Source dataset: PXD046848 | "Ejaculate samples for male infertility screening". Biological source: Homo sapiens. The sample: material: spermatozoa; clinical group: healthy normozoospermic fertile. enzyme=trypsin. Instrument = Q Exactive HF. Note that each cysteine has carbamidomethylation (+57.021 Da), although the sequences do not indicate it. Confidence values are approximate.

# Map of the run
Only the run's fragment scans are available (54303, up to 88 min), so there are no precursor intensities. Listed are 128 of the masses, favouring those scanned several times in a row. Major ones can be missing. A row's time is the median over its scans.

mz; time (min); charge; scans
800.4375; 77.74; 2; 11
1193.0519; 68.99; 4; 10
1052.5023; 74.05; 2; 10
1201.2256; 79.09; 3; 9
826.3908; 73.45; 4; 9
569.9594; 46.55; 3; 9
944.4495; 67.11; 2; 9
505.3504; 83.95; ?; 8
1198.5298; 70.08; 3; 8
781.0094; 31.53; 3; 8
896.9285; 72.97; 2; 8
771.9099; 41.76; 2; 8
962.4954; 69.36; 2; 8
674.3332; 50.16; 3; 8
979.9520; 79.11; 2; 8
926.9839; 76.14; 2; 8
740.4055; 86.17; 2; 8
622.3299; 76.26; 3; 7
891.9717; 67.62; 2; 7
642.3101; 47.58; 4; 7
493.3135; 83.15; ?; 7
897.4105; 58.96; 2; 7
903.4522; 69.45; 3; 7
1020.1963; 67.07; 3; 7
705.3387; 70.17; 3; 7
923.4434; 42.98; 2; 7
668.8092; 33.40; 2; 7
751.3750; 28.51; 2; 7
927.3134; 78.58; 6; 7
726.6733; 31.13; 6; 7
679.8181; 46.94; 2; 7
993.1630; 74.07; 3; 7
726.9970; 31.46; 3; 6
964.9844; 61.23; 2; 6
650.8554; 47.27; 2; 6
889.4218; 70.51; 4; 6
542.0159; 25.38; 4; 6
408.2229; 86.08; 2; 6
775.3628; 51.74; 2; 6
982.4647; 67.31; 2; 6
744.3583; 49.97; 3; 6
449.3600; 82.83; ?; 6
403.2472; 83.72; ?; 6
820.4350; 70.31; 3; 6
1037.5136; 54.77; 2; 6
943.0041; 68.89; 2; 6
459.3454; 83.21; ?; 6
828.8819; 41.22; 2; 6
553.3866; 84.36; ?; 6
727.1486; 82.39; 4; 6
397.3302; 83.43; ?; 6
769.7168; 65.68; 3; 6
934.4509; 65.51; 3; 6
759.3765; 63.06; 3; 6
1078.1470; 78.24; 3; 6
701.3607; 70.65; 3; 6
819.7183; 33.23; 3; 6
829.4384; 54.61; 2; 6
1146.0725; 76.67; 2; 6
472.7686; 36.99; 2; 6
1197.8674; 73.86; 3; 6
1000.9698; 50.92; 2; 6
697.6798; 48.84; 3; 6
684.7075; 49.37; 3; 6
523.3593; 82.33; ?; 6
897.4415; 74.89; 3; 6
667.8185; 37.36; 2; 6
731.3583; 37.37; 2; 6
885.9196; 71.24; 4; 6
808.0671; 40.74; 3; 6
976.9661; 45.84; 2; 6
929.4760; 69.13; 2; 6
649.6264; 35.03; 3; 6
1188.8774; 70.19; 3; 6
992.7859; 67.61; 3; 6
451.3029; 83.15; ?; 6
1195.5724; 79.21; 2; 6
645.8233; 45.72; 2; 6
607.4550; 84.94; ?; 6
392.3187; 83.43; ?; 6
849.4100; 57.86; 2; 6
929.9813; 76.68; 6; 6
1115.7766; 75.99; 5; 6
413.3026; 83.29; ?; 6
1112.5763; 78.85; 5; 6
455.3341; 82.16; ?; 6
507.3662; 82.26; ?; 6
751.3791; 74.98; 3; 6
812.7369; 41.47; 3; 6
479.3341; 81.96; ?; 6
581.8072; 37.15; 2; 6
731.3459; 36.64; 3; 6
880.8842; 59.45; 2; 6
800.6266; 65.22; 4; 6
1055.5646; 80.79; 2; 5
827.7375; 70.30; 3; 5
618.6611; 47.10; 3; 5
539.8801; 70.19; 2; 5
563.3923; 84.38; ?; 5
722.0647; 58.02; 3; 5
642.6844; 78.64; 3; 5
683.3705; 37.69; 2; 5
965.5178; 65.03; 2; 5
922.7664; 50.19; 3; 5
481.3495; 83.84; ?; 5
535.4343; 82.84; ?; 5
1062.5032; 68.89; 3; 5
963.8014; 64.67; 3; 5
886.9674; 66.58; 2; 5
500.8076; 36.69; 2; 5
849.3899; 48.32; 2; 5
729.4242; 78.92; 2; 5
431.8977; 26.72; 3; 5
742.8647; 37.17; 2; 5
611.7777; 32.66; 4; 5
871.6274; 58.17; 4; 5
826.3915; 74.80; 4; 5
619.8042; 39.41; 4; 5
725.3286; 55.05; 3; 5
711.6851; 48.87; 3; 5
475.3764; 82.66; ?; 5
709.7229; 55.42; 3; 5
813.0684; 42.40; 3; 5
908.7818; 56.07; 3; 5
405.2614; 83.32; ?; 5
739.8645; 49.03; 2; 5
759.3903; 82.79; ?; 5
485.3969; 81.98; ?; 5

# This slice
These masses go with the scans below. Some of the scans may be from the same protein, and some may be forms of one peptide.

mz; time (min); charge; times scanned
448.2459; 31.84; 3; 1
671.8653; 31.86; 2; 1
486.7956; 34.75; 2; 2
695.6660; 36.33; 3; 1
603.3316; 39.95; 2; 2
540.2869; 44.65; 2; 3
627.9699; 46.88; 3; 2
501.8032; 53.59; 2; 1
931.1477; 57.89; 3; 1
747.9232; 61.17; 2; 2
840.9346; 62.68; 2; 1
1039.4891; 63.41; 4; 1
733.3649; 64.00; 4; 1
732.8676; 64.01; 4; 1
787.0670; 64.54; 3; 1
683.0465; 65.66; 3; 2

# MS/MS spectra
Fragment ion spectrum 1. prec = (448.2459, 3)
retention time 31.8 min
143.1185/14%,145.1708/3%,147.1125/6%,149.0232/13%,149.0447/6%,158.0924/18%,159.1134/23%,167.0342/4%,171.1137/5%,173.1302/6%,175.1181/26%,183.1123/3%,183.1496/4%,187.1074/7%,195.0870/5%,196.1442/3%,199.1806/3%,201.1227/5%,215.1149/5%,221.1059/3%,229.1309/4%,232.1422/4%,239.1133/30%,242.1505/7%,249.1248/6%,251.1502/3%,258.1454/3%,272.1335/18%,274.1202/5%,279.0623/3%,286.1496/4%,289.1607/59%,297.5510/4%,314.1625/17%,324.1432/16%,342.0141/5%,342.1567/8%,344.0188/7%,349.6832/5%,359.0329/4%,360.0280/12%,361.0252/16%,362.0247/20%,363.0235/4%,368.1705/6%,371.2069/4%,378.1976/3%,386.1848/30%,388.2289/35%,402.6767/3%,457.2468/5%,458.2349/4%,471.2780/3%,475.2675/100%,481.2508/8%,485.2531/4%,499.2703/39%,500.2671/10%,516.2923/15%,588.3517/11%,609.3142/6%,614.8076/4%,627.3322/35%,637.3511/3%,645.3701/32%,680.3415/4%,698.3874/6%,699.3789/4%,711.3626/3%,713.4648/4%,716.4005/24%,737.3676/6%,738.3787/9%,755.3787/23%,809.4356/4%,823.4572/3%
Marked peaks:
- 175.1181: y1 +R
- 232.1422: y2 +G
- 289.1607: y3 +G
- 388.2289: y4 +V
- 475.2675: y5 +S
- 588.3517: y6 +L
- 645.3701: y7 +G
- 716.4005: y8 +A
- 239.1133: b2 +HT
- 386.1848: b3 +F
- 499.2703: b4 +L
- 627.3322: b5 +Q
- 314.1625: b5++
- 349.6832: b6++ +A
- 755.3787: b7 +G
- 378.1976: b7++
- 158.0924: y1-NH3
- 215.1149: y2-NH3
- 272.1335: y3-NH3
- 371.2069: y4-NH3
- 457.2468: y5-H2O
- 458.2349: y5-NH3
- 229.1309: y5-H2O++
- 698.3874: y8-H2O
- 699.3789: y8-NH3
- 221.1059: b2-H2O
- 368.1705: b3-H2O
- 481.2508: b4-H2O
- 609.3142: b5-H2O
- 680.3415: b6-H2O
- 737.3676: b7-H2O
- 143.1185: internal-GL-CO
- 159.1134: internal-SV-CO
- 171.1137: internal-GL
- 173.1302: internal-LS-CO
- 183.1123: internal-LS-H2O
- 187.1074: internal-SV
- 201.1227: internal-LS
- 242.1505: internal-LQ
- 249.1248: internal-TF
- 258.1454: internal-GLS
Proposed peptides:
1. HTFLQAGLSVGGR (prob. 0.99)
From: Profilin-3 (PFN3, P60673)

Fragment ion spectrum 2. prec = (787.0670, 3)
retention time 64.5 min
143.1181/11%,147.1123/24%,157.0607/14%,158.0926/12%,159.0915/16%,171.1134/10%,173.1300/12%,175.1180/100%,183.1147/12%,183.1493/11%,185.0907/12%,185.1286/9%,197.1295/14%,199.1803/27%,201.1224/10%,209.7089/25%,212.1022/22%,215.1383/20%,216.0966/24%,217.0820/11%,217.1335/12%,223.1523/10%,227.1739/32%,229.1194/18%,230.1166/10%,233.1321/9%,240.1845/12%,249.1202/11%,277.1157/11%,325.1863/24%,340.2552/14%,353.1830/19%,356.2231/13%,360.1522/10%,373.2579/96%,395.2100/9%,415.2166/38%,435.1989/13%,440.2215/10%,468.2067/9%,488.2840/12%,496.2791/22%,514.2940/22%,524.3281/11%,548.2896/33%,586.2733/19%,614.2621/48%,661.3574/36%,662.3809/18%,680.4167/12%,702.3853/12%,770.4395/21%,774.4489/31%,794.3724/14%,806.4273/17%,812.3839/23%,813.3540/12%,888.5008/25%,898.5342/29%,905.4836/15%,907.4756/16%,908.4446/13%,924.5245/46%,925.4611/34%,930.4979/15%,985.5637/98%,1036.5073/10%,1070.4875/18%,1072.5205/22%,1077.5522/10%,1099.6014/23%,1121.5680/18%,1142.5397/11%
Marked peaks:
- 175.1180: y1 +R
- 435.1989: y3 +ME
- 548.2896: y4 +L
- 661.3574: y5 +L
- 774.4489: y6 +L
- 888.5008: y7 +N
- 985.5637: y8 +P
- 1099.6014: y9 +N
- 216.0966: b2 +SQ
- 614.2621: b6
- 812.3839: b8 +PT
- 925.4611: b9 +I
- 1072.5205: b10 +F
- 158.0926: y1-NH3
- 794.3724: b8-H2O
- 1142.5397: b11-NH3
- 586.2733: a6
- 325.1863: internal-PNL
Proposed peptides:
1. SQGGHFPTIFSTNPNLLLMER (prob. 0.99)
From: Ciliary microtubule inner protein 2C (CIMIP2C, A6NJV1)

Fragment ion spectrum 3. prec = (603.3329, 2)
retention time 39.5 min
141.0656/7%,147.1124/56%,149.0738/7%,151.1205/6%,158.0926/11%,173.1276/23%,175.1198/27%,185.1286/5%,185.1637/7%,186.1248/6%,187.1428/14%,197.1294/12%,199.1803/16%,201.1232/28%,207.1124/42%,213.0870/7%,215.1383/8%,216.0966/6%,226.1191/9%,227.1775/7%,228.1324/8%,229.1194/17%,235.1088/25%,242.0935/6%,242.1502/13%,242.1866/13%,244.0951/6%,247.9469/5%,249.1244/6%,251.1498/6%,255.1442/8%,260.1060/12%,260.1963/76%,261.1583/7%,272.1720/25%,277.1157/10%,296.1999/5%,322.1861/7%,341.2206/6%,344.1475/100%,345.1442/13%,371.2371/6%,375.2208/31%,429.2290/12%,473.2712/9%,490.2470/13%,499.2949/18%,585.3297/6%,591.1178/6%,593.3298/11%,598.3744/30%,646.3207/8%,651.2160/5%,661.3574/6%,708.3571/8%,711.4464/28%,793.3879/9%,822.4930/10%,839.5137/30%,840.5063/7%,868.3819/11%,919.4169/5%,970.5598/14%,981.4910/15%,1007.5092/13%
Marked peaks:
- 175.1198: y1 +R
- 272.1720: y2 +P
- 371.2371: y3 +V
- 499.2949: y4 +Q
- 598.3744: y5 +V
- 711.4464: y6 +L
- 839.5137: y7 +Q
- 970.5598: y8 +M
- 235.1088: b2 +AY
- 158.0926: y1-NH3
- 255.1442: y2-NH3
- 822.4930: y7-NH3
- 207.1124: a2
- 341.2206: internal-QLV
Proposed peptides:
1. AYMQLVQVPR selected as M+1 (prob. 0.99)
From: Radial spoke head 14 homolog (RSPH14, Q9UHP6)

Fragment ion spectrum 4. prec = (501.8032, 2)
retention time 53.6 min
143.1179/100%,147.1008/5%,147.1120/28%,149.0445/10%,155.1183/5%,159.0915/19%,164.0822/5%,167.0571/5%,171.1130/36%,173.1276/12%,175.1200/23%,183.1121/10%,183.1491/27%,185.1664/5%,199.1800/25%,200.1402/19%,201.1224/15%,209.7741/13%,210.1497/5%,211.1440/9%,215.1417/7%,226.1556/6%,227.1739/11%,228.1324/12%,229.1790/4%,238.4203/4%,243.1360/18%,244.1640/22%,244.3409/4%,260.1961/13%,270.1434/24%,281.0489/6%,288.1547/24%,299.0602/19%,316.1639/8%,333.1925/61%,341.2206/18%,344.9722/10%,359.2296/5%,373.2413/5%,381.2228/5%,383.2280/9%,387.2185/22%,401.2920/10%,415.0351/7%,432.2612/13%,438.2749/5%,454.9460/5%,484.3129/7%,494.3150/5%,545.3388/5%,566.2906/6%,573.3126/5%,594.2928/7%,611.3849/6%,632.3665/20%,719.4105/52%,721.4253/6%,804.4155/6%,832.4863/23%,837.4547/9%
Marked peaks:
- 147.1120: y1 +K
- 333.1925: y2 +W
- 432.2612: y3 +V
- 545.3388: y4 +L
- 632.3665: y5 +S
- 719.4105: y6 +S
- 832.4863: y7 +I
- 171.1130: b2 +GL
- 316.1639: y2-NH3
- 143.1179: a2
- 173.1276: internal-IS-CO
- 183.1121: internal-IS-H2O
- 199.1800: internal-LI-CO
- 201.1224: internal-IS
- 227.1739: internal-LI
- 270.1434: internal-ISS-H2O
- 288.1547: internal-ISS
- 159.0915: immonium W
Proposed peptides:
1. GLISSLVWK (prob. 0.99)
From: Radial spoke head 14 homolog (RSPH14, Q9UHP6)

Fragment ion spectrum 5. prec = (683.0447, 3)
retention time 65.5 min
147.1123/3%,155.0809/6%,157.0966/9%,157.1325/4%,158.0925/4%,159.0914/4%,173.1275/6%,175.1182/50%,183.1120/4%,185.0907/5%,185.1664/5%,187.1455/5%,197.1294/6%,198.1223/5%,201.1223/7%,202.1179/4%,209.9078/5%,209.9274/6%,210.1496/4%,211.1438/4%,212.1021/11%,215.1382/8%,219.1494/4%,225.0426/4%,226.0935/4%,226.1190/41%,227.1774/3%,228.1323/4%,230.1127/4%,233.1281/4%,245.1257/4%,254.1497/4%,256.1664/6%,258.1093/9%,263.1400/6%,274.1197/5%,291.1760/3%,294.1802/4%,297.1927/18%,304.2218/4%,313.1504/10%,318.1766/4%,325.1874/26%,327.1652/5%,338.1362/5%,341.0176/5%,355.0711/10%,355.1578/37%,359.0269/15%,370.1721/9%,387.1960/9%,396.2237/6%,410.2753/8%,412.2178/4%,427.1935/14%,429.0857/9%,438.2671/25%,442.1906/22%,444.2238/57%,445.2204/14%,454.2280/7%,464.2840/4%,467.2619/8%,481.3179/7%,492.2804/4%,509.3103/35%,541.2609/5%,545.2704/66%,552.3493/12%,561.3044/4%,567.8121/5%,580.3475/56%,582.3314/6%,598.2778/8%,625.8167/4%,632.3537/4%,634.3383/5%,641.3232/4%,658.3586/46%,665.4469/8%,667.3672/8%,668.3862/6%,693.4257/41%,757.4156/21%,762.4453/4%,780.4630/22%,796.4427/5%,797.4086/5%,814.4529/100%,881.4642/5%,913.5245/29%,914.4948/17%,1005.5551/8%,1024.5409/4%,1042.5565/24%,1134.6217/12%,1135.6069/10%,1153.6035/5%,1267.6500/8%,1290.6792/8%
Marked peaks:
- 175.1182: y1 +R
- 387.1960: y3 +PD
- 444.2238: y4 +G
- 545.2704: y5 +T
- 658.3586: y6 +L
- 757.4156: y7 +V
- 814.4529: y8 +G
- 913.5245: y9 +V
- 1042.5565: y10 +E
- 1267.6500: y12 +PQ
- 634.3383: y12++
- 155.0809: b2 +PG
- 212.1021: b3 +G
- 325.1874: b4 +L
- 438.2671: b5 +L
- 509.3103: b6 +A
- 580.3475: b7 +A
- 693.4257: b8 +I
- 780.4630: b9 +S
- 1005.5551: b11 +PQ
- 1134.6217: b12 +E
- 158.0925: y1-NH3
- 370.1721: y3-NH3
- 427.1935: y4-NH3
- 641.3232: y6-NH3
- 796.4427: y8-H2O
- 797.4086: y8-NH3
- 1024.5409: y10-H2O
- 1153.6035: y11-NH3
- 625.8167: y12-NH3++
- 762.4453: b9-H2O
- 297.1927: a4
- 410.2753: a5
- 481.3179: a6
- 552.3493: a7
- 157.0966: internal-VG
- 173.1275: internal-IS-CO
- 183.1120: internal-IS-H2O
- 185.0907: internal-SP
- 187.1455: internal-LT-CO
- 197.1294: internal-LT-H2O
- 198.1223: internal-PQ-CO
- 201.1223: internal-IS
- 215.1382: internal-LT
- 226.1190: internal-PQ
- 227.1774: internal-LL
- 230.1127: internal-QE-CO
- 256.1664: internal-LAA
- 258.1093: internal-QE
- 313.1504: internal-SPQ
- 442.1906: internal-SPQE
- 454.2280: internal-PQEV
Proposed peptides:
1. PGGLLAAISPQEVGVLTGPDR (prob. 0.99)
From: Profilin-3 (PFN3, P60673)

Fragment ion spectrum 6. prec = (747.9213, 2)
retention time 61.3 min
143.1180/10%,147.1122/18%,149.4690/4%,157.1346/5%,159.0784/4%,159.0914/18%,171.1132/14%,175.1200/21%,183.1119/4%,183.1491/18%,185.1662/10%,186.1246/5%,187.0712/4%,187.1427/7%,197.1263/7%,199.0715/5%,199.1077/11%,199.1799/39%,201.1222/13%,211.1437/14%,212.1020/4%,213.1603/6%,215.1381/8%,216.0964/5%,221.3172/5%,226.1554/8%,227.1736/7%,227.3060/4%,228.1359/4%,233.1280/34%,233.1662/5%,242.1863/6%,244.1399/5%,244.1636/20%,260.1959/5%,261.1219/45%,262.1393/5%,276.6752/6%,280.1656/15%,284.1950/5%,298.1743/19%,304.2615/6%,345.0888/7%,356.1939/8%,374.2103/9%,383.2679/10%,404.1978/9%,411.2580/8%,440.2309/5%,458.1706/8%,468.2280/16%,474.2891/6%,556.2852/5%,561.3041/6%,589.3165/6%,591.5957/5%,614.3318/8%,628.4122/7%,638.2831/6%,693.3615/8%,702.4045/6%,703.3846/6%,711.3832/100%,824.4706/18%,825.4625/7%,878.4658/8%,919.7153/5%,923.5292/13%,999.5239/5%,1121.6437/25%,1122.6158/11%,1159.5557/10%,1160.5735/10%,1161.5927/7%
Marked peaks:
- 147.1122: y1 +K
- 244.1636: y2 +P
- 404.1978: y3 +C
- 614.3318: y5 +PL
- 711.3832: y6 +P
- 356.1939: y6++
- 824.4706: y7 +L
- 923.5292: y8 +V
- 1121.6437: y10 +PT
- 261.1219: b2 +YP
- 374.2103: b3 +L
- 226.1554: y2-H2O
- 233.1280: a2
- 280.1656: internal-PTV-H2O
- 298.1743: internal-PTV
- 411.2580: internal-LPTV
- 468.2280: internal-PPLC
Proposed peptides:
1. YPLPTVLPPLCPK (prob. 0.99)
From: Ciliary microtubule inner protein 2C (CIMIP2C, A6NJV1)

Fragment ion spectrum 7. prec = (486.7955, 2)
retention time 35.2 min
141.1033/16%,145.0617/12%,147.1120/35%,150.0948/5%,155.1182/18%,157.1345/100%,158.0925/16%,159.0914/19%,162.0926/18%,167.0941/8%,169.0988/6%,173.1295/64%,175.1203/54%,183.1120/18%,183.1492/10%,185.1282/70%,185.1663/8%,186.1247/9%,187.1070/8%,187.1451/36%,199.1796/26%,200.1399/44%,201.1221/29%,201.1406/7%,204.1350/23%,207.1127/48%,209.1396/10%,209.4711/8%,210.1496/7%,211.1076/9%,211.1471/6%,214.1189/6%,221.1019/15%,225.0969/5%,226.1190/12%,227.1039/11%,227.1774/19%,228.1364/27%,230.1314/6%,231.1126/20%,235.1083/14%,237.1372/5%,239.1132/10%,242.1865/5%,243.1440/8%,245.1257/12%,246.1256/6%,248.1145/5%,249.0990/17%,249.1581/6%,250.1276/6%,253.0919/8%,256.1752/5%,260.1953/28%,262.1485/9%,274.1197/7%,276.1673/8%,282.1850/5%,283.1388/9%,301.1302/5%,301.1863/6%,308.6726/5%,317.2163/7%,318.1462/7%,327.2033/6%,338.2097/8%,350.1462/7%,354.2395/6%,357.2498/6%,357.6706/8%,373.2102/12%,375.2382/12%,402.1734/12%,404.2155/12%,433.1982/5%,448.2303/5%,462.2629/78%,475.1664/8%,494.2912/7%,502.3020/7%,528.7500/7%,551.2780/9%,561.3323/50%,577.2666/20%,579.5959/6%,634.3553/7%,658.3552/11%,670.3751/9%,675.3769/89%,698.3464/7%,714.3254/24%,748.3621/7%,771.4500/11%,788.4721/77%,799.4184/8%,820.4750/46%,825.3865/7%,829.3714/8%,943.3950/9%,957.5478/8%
Marked peaks:
- 175.1203: y1 +R
- 262.1485: y2 +S
- 375.2382: y3 +I
- 462.2629: y4 +S
- 561.3323: y5 +V
- 675.3769: y6 +N
- 788.4721: y7 +L
- 185.1282: b2 +AL
- 158.0925: y1-NH3
- 245.1257: y2-NH3
- 658.3552: y6-NH3
- 771.4500: y7-NH3
- 494.2912: b5-NH3
- 157.1345: a2
- 327.2033: internal-LNV
Proposed peptides:
1. ALLNVSISR (prob. 0.99)
From: Radial spoke head 14 homolog (RSPH14, Q9UHP6)

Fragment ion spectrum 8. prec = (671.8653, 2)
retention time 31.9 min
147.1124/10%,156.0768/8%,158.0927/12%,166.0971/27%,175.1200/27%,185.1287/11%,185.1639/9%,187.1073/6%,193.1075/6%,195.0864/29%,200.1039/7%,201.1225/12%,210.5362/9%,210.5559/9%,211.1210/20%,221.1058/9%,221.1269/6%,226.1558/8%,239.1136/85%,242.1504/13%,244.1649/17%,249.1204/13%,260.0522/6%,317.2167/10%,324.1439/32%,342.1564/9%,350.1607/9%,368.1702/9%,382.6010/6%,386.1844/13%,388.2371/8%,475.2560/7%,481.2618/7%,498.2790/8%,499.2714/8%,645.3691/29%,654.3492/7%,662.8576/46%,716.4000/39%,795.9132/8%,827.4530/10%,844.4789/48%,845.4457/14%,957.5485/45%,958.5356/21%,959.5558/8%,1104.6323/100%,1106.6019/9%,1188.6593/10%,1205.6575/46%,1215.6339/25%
Same neutral mass as scan 1, in a different charge state and at about the same time. The peaks in common include that scan's b2, b3, b4, y1, y4, y5, y7 and y8.
Marked peaks:
- 175.1200: y1 +R
- 388.2371: y4 +VGG
- 475.2560: y5 +S
- 645.3691: y7 +GL
- 716.4000: y8 +A
- 844.4789: y9 +Q
- 957.5485: y10 +L
- 1104.6323: y11 +F
- 1205.6575: y12 +T
- 239.1136: b2 +HT
- 386.1844: b3 +F
- 499.2714: b4 +L
- 158.0927: y1-NH3
- 827.4530: y9-NH3
- 1188.6593: y12-NH3
- 221.1058: b2-H2O
- 368.1702: b3-H2O
- 481.2618: b4-H2O
- 211.1210: a2
- 662.8576: p-H2O++
- 187.1073: internal-SV
- 200.1039: internal-QA
- 201.1225: internal-LS
- 242.1504: internal-LQ
Proposed peptides:
1. HTFLQAGLSVGGR (prob. 0.99)
From: Profilin-3 (PFN3, P60673)

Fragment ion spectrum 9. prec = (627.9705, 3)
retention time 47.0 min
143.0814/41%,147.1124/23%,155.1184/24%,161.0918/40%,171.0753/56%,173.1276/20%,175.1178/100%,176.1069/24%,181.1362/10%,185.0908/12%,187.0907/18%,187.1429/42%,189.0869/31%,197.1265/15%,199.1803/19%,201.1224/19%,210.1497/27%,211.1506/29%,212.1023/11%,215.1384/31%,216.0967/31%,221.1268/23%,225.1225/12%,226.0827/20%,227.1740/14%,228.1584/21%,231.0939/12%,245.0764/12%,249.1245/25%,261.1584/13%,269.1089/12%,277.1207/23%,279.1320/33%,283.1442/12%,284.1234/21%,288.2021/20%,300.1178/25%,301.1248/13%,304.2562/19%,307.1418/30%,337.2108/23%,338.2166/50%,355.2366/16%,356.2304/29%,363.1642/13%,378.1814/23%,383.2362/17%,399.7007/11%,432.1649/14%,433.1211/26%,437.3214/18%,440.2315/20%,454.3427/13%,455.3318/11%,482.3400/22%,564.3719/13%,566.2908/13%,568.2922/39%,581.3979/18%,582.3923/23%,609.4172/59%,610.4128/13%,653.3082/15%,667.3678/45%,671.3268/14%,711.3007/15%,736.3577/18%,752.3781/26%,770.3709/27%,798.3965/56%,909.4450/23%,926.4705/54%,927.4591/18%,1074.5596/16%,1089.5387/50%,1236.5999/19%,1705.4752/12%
Marked peaks:
- 175.1178: y1 +R
- 440.2315: y3 +QH
- 568.2922: y4 +Q
- 667.3678: y5 +V
- 798.3965: y6 +M
- 399.7007: y6++
- 926.4705: y7 +Q
- 1089.5387: y8 +Y
- 1236.5999: y9 +F
- 189.0869: b2 +ST
- 909.4450: y7-NH3
- 171.0753: b2-H2O
- 300.1178: b3-H2O
- 161.0918: a2
- 363.1642: internal-TNF
Proposed peptides:
1. STELTNFYQMVQQHR (prob. 0.99)
From: Ciliary microtubule inner protein 2C (CIMIP2C, A6NJV1)

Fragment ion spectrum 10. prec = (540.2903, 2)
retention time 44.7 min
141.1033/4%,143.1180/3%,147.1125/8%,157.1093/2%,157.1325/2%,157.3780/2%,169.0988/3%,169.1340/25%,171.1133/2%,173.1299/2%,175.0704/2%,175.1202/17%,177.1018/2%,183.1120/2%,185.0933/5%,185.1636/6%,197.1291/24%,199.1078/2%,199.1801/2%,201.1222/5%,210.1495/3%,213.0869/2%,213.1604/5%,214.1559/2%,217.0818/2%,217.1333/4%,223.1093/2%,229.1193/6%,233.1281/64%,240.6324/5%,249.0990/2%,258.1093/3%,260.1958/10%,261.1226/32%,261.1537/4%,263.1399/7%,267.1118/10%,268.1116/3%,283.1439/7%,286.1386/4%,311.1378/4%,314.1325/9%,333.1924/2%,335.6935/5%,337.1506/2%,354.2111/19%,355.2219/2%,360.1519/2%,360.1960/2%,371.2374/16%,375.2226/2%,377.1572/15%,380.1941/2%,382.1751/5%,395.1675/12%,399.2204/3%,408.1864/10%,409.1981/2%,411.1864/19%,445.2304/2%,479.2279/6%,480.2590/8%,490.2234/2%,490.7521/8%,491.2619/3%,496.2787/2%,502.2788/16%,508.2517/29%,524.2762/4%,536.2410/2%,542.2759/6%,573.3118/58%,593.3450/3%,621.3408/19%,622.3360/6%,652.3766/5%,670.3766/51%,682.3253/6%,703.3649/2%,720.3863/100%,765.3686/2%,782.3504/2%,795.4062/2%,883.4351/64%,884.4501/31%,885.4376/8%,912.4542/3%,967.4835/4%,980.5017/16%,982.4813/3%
Marked peaks:
- 175.1202: y1 +R
- 371.2374: y3 +PV
- 502.2788: y4 +M
- 573.3118: y5 +A
- 720.3863: y6 +F
- 883.4351: y7 +Y
- 980.5017: y8 +P
- 490.7521: y8++
- 197.1291: b2 +VP
- 360.1960: b3 +Y
- 157.1093: y1-H2O
- 354.2111: y3-NH3
- 703.3649: y6-NH3
- 169.1340: a2
- 233.1281: internal-PY-CO
- 261.1226: internal-PY
- 283.1439: internal-YF-CO
- 311.1378: internal-YF
- 382.1751: internal-YFA
- 479.2279: internal-PYFA
Proposed peptides:
1. VPYFAMPVR (prob. 0.99)
From: Ciliary microtubule inner protein 2C (CIMIP2C, A6NJV1)
Probable co-eluting peptide: HEQILVLDPPTDLK, charge 3, m/z 539.97; its peaks: y1 147.1125, y2 260.1958, y3 375.2226, b3 395.1675, b4 508.2517, y6 670.3766

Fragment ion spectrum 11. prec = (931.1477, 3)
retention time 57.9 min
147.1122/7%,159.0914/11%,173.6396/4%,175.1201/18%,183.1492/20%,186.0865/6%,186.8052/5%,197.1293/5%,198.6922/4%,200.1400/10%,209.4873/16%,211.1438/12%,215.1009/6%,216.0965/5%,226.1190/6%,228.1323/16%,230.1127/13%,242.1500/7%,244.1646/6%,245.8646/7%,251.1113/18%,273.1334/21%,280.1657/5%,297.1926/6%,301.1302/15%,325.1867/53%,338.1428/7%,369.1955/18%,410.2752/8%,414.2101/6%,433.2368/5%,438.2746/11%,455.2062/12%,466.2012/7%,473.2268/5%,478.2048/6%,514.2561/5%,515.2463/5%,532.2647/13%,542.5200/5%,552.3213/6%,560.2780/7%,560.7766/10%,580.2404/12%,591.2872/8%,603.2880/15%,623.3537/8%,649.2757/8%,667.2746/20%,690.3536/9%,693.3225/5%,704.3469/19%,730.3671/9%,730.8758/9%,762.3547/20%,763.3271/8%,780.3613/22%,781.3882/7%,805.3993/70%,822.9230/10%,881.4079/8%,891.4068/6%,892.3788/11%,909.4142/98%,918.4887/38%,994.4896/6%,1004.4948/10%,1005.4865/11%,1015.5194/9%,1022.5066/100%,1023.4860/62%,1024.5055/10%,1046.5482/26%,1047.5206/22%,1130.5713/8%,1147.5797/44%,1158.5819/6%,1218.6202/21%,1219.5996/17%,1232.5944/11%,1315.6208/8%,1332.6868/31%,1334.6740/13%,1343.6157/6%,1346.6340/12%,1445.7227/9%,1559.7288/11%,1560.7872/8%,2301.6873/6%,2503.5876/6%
Marked peaks:
- 175.1201: y1 +R
- 369.1955: y3 +GH
- 532.2647: y4 +Y
- 603.2880: y5 +A
- 704.3469: y6 +T
- 805.3993: y7 +T
- 918.4887: y8 +I
- 1046.5482: y9 +Q
- 1147.5797: y10 +T
- 1218.6202: y11 +A
- 1332.6868: y12 +N
- 1445.7227: y13 +I
- 251.1113: b2 +[+42.0106]-AH
- 338.1428: b3 +S
- 466.2012: b4 +Q
- 580.2404: b5 +N
- 667.2746: b6 +S
- 780.3613: b7 +L
- 909.4142: b8 +E
- 455.2062: b8++
- 1022.5066: b9 +L
- 560.2780: b10++ +P
- 730.3671: b13++ +INI
- 822.9230: b15++ +NA
- 1130.5713: b21++
- 515.2463: y4-NH3
- 1315.6208: y12-NH3
- 649.2757: b6-H2O
- 762.3547: b7-H2O
- 763.3271: b7-NH3
- 891.4068: b8-H2O
- 892.3788: b8-NH3
- 1004.4948: b9-H2O
- 881.4079: a8
- 994.4896: a9
- 183.1492: internal-LP-CO
- 186.0865: internal-NA
- 200.1400: internal-IN-CO
- 211.1438: internal-LP
- 216.0965: internal-SQ
- 228.1323: internal-IN
- 230.1127: internal-TQ
- 242.1500: internal-QI
- 325.1867: internal-PIN
- 623.3537: internal-PININA
Proposed peptides:
1. [+42.0106]-AHSQNSLELPININATQITTAYGHR (prob. 0.90)
From: Radial spoke head 14 homolog (RSPH14, Q9UHP6)
Probable co-eluting peptide: NWISQLQMHAYCENPDIVLCGNK, charge 3, m/z 930.77; its peaks: y1 147.1122, b2 301.1302, b3 414.2101, y4 478.2048, y5 591.2872, y9 1015.5194

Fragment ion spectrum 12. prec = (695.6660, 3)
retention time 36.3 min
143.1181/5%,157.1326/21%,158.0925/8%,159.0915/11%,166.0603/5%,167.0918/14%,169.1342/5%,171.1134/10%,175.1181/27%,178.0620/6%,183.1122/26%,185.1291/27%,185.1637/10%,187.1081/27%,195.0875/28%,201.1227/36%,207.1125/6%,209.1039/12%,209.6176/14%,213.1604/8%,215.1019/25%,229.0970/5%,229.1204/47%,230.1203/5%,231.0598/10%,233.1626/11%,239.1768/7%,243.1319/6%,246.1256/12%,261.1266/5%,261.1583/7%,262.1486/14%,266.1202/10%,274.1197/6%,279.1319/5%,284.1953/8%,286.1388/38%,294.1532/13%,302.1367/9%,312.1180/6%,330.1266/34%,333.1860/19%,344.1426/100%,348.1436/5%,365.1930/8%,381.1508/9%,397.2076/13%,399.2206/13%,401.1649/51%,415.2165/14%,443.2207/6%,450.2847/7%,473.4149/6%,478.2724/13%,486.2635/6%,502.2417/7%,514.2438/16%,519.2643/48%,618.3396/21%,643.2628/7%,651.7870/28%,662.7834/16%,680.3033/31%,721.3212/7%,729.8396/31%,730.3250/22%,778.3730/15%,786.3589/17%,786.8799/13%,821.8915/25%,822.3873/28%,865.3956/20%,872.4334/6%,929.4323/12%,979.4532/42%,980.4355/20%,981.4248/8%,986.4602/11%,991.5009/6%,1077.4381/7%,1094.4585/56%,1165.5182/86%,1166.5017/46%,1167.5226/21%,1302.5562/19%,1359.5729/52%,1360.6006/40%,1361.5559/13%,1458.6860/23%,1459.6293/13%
Marked peaks:
- 175.1181: y1 +R
- 262.1486: y2 +S
- 333.1860: y3 +A
- 519.2643: y4 +W
- 618.3396: y5 +V
- 778.3730: y6 +C
- 865.3956: y7 +S
- 979.4532: y8 +N
- 1094.4585: y9 +D
- 1165.5182: y10 +A
- 1302.5562: y11 +H
- 651.7870: y11++
- 1359.5729: y12 +G
- 680.3033: y12++
- 729.8396: y13++ +V
- 786.3589: y14++ +I
- 821.8915: y15++ +A
- 986.4602: y18++ +DDV
- 229.1204: b2 +ID
- 344.1426: b3 +D
- 443.2207: b4 +V
- 514.2438: b5 +A
- 991.5009: b10
- 158.0925: y1-NH3
- 502.2417: y4-NH3
- 1077.4381: y9-NH3
- 643.2628: y11-NH3++
- 721.3212: y13-NH3++
- 201.1227: a2
- 415.2165: a4
- 143.1181: internal-VA-CO
- 157.1326: internal-AI-CO
- 167.0918: internal-GH-CO
- 171.1134: internal-VA
- 185.1291: internal-AI
- 185.1637: internal-IV-CO
- 187.1081: internal-DV-CO
- 195.0875: internal-GH
- 209.1039: internal-HA
- 213.1604: internal-IV
- 215.1019: internal-DV
- 231.0598: internal-DD
- 284.1953: internal-VAI
- 286.1388: internal-DVA
- 294.1532: internal-VGH
- 330.1266: internal-DDV
- 365.1930: internal-VGHA
- 381.1508: internal-GHAD
- 399.2206: internal-DVAI
- 401.1649: internal-DDVA
- 159.0915: immonium W
- 822.3873: y15++ M+1
Proposed peptides:
1. IDDVAIVGHADNSCVWASR (prob. 0.99)
From: Profilin-3 (PFN3, P60673)

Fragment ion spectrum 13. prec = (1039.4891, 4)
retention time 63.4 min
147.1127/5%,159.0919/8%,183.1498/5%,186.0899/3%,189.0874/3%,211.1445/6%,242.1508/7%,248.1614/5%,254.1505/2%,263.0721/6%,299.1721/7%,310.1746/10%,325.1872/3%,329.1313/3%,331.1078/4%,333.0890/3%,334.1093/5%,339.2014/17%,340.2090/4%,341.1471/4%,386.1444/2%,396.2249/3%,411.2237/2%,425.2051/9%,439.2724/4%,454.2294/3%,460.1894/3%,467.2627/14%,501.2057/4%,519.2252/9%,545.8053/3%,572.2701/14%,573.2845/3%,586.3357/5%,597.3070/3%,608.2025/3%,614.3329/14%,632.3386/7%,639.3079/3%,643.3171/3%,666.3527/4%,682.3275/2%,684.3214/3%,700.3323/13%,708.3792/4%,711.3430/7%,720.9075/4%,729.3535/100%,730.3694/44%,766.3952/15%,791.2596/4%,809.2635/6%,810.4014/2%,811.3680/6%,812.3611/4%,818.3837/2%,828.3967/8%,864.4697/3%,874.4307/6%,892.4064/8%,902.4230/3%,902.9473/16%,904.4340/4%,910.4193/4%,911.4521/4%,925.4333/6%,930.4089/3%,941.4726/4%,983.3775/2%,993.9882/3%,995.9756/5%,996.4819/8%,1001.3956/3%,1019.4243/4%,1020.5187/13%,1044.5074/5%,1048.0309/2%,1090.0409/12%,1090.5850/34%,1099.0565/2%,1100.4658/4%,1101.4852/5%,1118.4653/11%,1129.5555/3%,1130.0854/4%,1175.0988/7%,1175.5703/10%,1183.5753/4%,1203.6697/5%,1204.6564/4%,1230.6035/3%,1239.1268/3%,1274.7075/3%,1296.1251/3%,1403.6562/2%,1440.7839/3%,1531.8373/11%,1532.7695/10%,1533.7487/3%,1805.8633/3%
Marked peaks: no assignments
Proposed peptides: no peptide assigned

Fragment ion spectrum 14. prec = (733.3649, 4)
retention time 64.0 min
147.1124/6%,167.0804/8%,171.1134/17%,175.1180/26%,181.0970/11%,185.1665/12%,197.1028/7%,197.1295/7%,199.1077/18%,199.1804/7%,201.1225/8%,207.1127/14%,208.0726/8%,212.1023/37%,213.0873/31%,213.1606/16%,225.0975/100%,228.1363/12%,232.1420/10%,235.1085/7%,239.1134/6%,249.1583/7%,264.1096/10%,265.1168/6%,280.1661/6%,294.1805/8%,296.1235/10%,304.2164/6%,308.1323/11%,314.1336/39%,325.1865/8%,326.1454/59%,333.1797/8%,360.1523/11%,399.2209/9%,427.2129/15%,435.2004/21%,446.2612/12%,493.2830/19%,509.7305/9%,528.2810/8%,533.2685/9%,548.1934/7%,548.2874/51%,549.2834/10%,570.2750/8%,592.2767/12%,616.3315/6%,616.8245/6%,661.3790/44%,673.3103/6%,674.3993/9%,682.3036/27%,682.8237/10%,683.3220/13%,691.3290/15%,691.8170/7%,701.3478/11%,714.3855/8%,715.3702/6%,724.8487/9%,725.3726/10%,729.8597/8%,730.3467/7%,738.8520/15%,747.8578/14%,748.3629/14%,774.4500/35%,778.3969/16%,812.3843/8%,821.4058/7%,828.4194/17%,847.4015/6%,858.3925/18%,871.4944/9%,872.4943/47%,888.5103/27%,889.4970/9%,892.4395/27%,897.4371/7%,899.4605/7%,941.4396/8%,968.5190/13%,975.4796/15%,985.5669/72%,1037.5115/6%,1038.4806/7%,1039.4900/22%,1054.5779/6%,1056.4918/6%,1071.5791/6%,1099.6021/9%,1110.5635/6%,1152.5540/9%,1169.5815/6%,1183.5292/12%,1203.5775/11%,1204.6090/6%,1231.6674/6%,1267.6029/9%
Marked peaks:
- 175.1180: y1 +R
- 435.2004: y3 +ME
- 548.2874: y4 +L
- 661.3790: y5 +L
- 774.4500: y6 +L
- 888.5103: y7 +N
- 985.5669: y8 +P
- 493.2830: y8++
- 1099.6021: y9 +N
- 715.3702: y19+++
- 225.0975: b2 +SH
- 326.1454: b3 +T
- 212.1023: b4++ +P
- 570.2750: b5 +F
- 1183.5292: b11
- 592.2767: b11++
- 691.3290: b13++ +PT
- 747.8578: b14++ +I
- 821.4058: b15++ +F
- 968.5190: y8-NH3
- 308.1323: b3-H2O
- 509.7305: b10-H2O++
- 682.3036: b13-H2O++
- 738.8520: b14-H2O++
- 812.3843: b15-H2O++
- 197.1028: a2
- 171.1134: internal-TP-CO
- 181.0970: internal-TP-H2O
- 199.1077: internal-TP
- 207.1127: internal-FS-CO
- 228.1363: internal-NL
- 235.1085: internal-FS
- 239.1134: internal-HT
- 325.1865: internal-PNL
- 748.3629: b14++ M+1
Proposed peptides:
1. SHTPFSQGGHFPTIFSTNPNLLLMER selected as M+2 (prob. 0.65)
2. SHTPFSQGGHFPTIFSTN[+0.9840]PNLLLMER selected as M+1 (prob. 0.30)
The 1 Da shift has two readings: isotope or deamidation.
From: Ciliary microtubule inner protein 2C (CIMIP2C, A6NJV1)

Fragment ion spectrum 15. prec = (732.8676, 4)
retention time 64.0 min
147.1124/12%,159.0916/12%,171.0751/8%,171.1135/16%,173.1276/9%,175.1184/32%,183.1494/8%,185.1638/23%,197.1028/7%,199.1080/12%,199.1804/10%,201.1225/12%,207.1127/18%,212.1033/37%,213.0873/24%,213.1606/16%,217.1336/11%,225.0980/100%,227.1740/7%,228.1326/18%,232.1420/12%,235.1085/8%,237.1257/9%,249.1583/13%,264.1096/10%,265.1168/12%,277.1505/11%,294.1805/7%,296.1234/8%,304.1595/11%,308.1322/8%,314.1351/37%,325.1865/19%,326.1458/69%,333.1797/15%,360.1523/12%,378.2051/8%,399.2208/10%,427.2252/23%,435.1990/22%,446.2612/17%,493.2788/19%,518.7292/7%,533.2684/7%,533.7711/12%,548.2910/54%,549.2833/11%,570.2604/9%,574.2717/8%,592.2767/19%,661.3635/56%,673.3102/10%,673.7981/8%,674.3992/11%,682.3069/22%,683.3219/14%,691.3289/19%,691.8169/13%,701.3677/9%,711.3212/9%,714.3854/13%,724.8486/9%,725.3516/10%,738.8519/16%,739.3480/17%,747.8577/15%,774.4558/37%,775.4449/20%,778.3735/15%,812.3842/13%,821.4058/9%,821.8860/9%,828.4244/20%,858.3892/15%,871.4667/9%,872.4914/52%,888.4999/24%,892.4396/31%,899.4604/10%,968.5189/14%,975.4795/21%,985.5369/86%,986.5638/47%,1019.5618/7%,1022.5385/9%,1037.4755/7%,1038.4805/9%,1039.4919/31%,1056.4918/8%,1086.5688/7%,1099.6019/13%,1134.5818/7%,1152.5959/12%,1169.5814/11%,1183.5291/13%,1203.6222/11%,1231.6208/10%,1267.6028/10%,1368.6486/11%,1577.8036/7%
Compared with scan 2, the neutral mass is about 569.26 Da heavier. The peaks in common include scan 2's y1, y3, y4, y5, y6, y7 and y9. Moved by the same mass: scan 2's b6 to 1183.5291 (b11 here).
Marked peaks:
- 175.1184: y1 +R
- 304.1595: y2 +E
- 435.1990: y3 +M
- 548.2910: y4 +L
- 661.3635: y5 +L
- 774.4558: y6 +L
- 888.4999: y7 +N
- 985.5369: y8 +P
- 493.2788: y8++
- 1099.6019: y9 +N
- 225.0980: b2 +SH
- 326.1458: b3 +T
- 212.1033: b4++ +P
- 570.2604: b5 +F
- 518.7292: b10++
- 1183.5291: b11 +F
- 592.2767: b11++
- 691.3289: b13++ +PT
- 747.8577: b14++ +I
- 821.4058: b15++ +F
- 871.4667: y7-NH3
- 968.5189: y8-NH3
- 308.1322: b3-H2O
- 682.3069: b13-H2O++
- 738.8519: b14-H2O++
- 739.3480: b14-NH3++
- 812.3842: b15-H2O++
- 1368.6486: b25-H2O++
- 197.1028: a2
- 171.1135: internal-TP-CO
- 199.1080: internal-TP
- 199.1804: internal-LL-CO
- 207.1127: internal-FS-CO
- 227.1740: internal-LL
- 228.1326: internal-NL
- 235.1085: internal-FS
- 325.1865: internal-PNL
Proposed peptides:
1. SHTPFSQGGHFPTIFSTNPNLLLMER (prob. 0.99)
From: Ciliary microtubule inner protein 2C (CIMIP2C, A6NJV1)

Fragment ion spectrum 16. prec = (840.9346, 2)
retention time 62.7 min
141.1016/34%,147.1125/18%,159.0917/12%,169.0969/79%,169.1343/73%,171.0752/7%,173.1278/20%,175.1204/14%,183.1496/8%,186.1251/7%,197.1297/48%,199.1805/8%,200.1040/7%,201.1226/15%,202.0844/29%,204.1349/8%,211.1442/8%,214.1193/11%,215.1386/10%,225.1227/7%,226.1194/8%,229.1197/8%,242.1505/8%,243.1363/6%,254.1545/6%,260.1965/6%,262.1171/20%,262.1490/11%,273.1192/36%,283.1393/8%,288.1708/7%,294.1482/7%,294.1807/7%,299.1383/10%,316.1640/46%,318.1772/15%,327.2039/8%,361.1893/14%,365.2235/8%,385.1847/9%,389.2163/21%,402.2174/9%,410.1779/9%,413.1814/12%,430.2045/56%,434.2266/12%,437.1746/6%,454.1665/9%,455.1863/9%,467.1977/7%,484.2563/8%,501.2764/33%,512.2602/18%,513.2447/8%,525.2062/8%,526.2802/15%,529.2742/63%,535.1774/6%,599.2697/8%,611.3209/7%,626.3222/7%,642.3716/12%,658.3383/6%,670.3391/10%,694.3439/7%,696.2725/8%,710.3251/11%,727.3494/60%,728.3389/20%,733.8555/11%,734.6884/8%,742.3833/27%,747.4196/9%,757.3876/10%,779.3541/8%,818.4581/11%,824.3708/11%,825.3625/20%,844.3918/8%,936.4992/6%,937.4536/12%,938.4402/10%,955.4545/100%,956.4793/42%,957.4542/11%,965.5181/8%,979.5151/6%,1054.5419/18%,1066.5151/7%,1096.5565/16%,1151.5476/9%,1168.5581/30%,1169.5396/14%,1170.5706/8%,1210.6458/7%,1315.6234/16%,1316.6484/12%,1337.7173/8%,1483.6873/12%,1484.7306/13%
Marked peaks:
- 147.1125: y1 +K
- 204.1349: y2 +G
- 434.2266: y4 +TE
- 747.4196: y7 +TVI
- 818.4581: y8 +A
- 965.5181: y9 +F
- 1096.5565: y10 +M
- 1337.7173: y13 +GAL
- 202.0844: b2 +SN
- 273.1192: b3 +A
- 186.1251: y2-H2O
- 455.1863: b6-NH3
Proposed peptides:
1. SNAAGALMFATVITEGK (prob. 0.90)
From: Radial spoke head 14 homolog (RSPH14, Q9UHP6)

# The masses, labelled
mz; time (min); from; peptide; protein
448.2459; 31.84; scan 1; HTFLQAGLSVGGR; PFN3
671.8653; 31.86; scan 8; HTFLQAGLSVGGR; PFN3
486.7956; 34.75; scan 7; ALLNVSISR; RSPH14
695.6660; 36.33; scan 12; IDDVAIVGHADNSCVWASR; PFN3
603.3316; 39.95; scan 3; AYMQLVQVPR selected as M+1; RSPH14
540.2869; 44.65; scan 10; VPYFAMPVR; CIMIP2C
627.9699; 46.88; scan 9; STELTNFYQMVQQHR; CIMIP2C
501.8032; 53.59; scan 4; GLISSLVWK; RSPH14
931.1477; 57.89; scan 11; [+42.0106]-AHSQNSLELPININATQITTAYGHR; RSPH14
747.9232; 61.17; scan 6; YPLPTVLPPLCPK; CIMIP2C
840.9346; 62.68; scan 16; SNAAGALMFATVITEGK; RSPH14
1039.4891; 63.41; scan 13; unassigned; -
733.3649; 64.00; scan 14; SHTPFSQGGHFPTIFSTNPNLLLMER selected as M+2 (uncertain); CIMIP2C
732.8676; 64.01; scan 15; SHTPFSQGGHFPTIFSTNPNLLLMER; CIMIP2C
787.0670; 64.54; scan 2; SQGGHFPTIFSTNPNLLLMER; CIMIP2C
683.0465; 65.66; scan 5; PGGLLAAISPQEVGVLTGPDR; PFN3

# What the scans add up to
- Scans 1, 5, 8 and 12: 3 peptides of Profilin-3 (PFN3, P60673). These scans cover residues 17-69 of its 137 residues.
- Scans 2, 6, 9, 10, 14 and 15: 5 peptides of Ciliary microtubule inner protein 2C (CIMIP2C, A6NJV1). These scans cover residues 60-85, 108-122, 135-143 and 148-160 of its 201 residues.
- Scans 3, 4, 7, 11 and 16: 5 peptides of Radial spoke head 14 homolog (RSPH14, Q9UHP6). These scans cover residues 2-26, 131-140, 149-157, 213-221 and 249-265 of its 348 residues.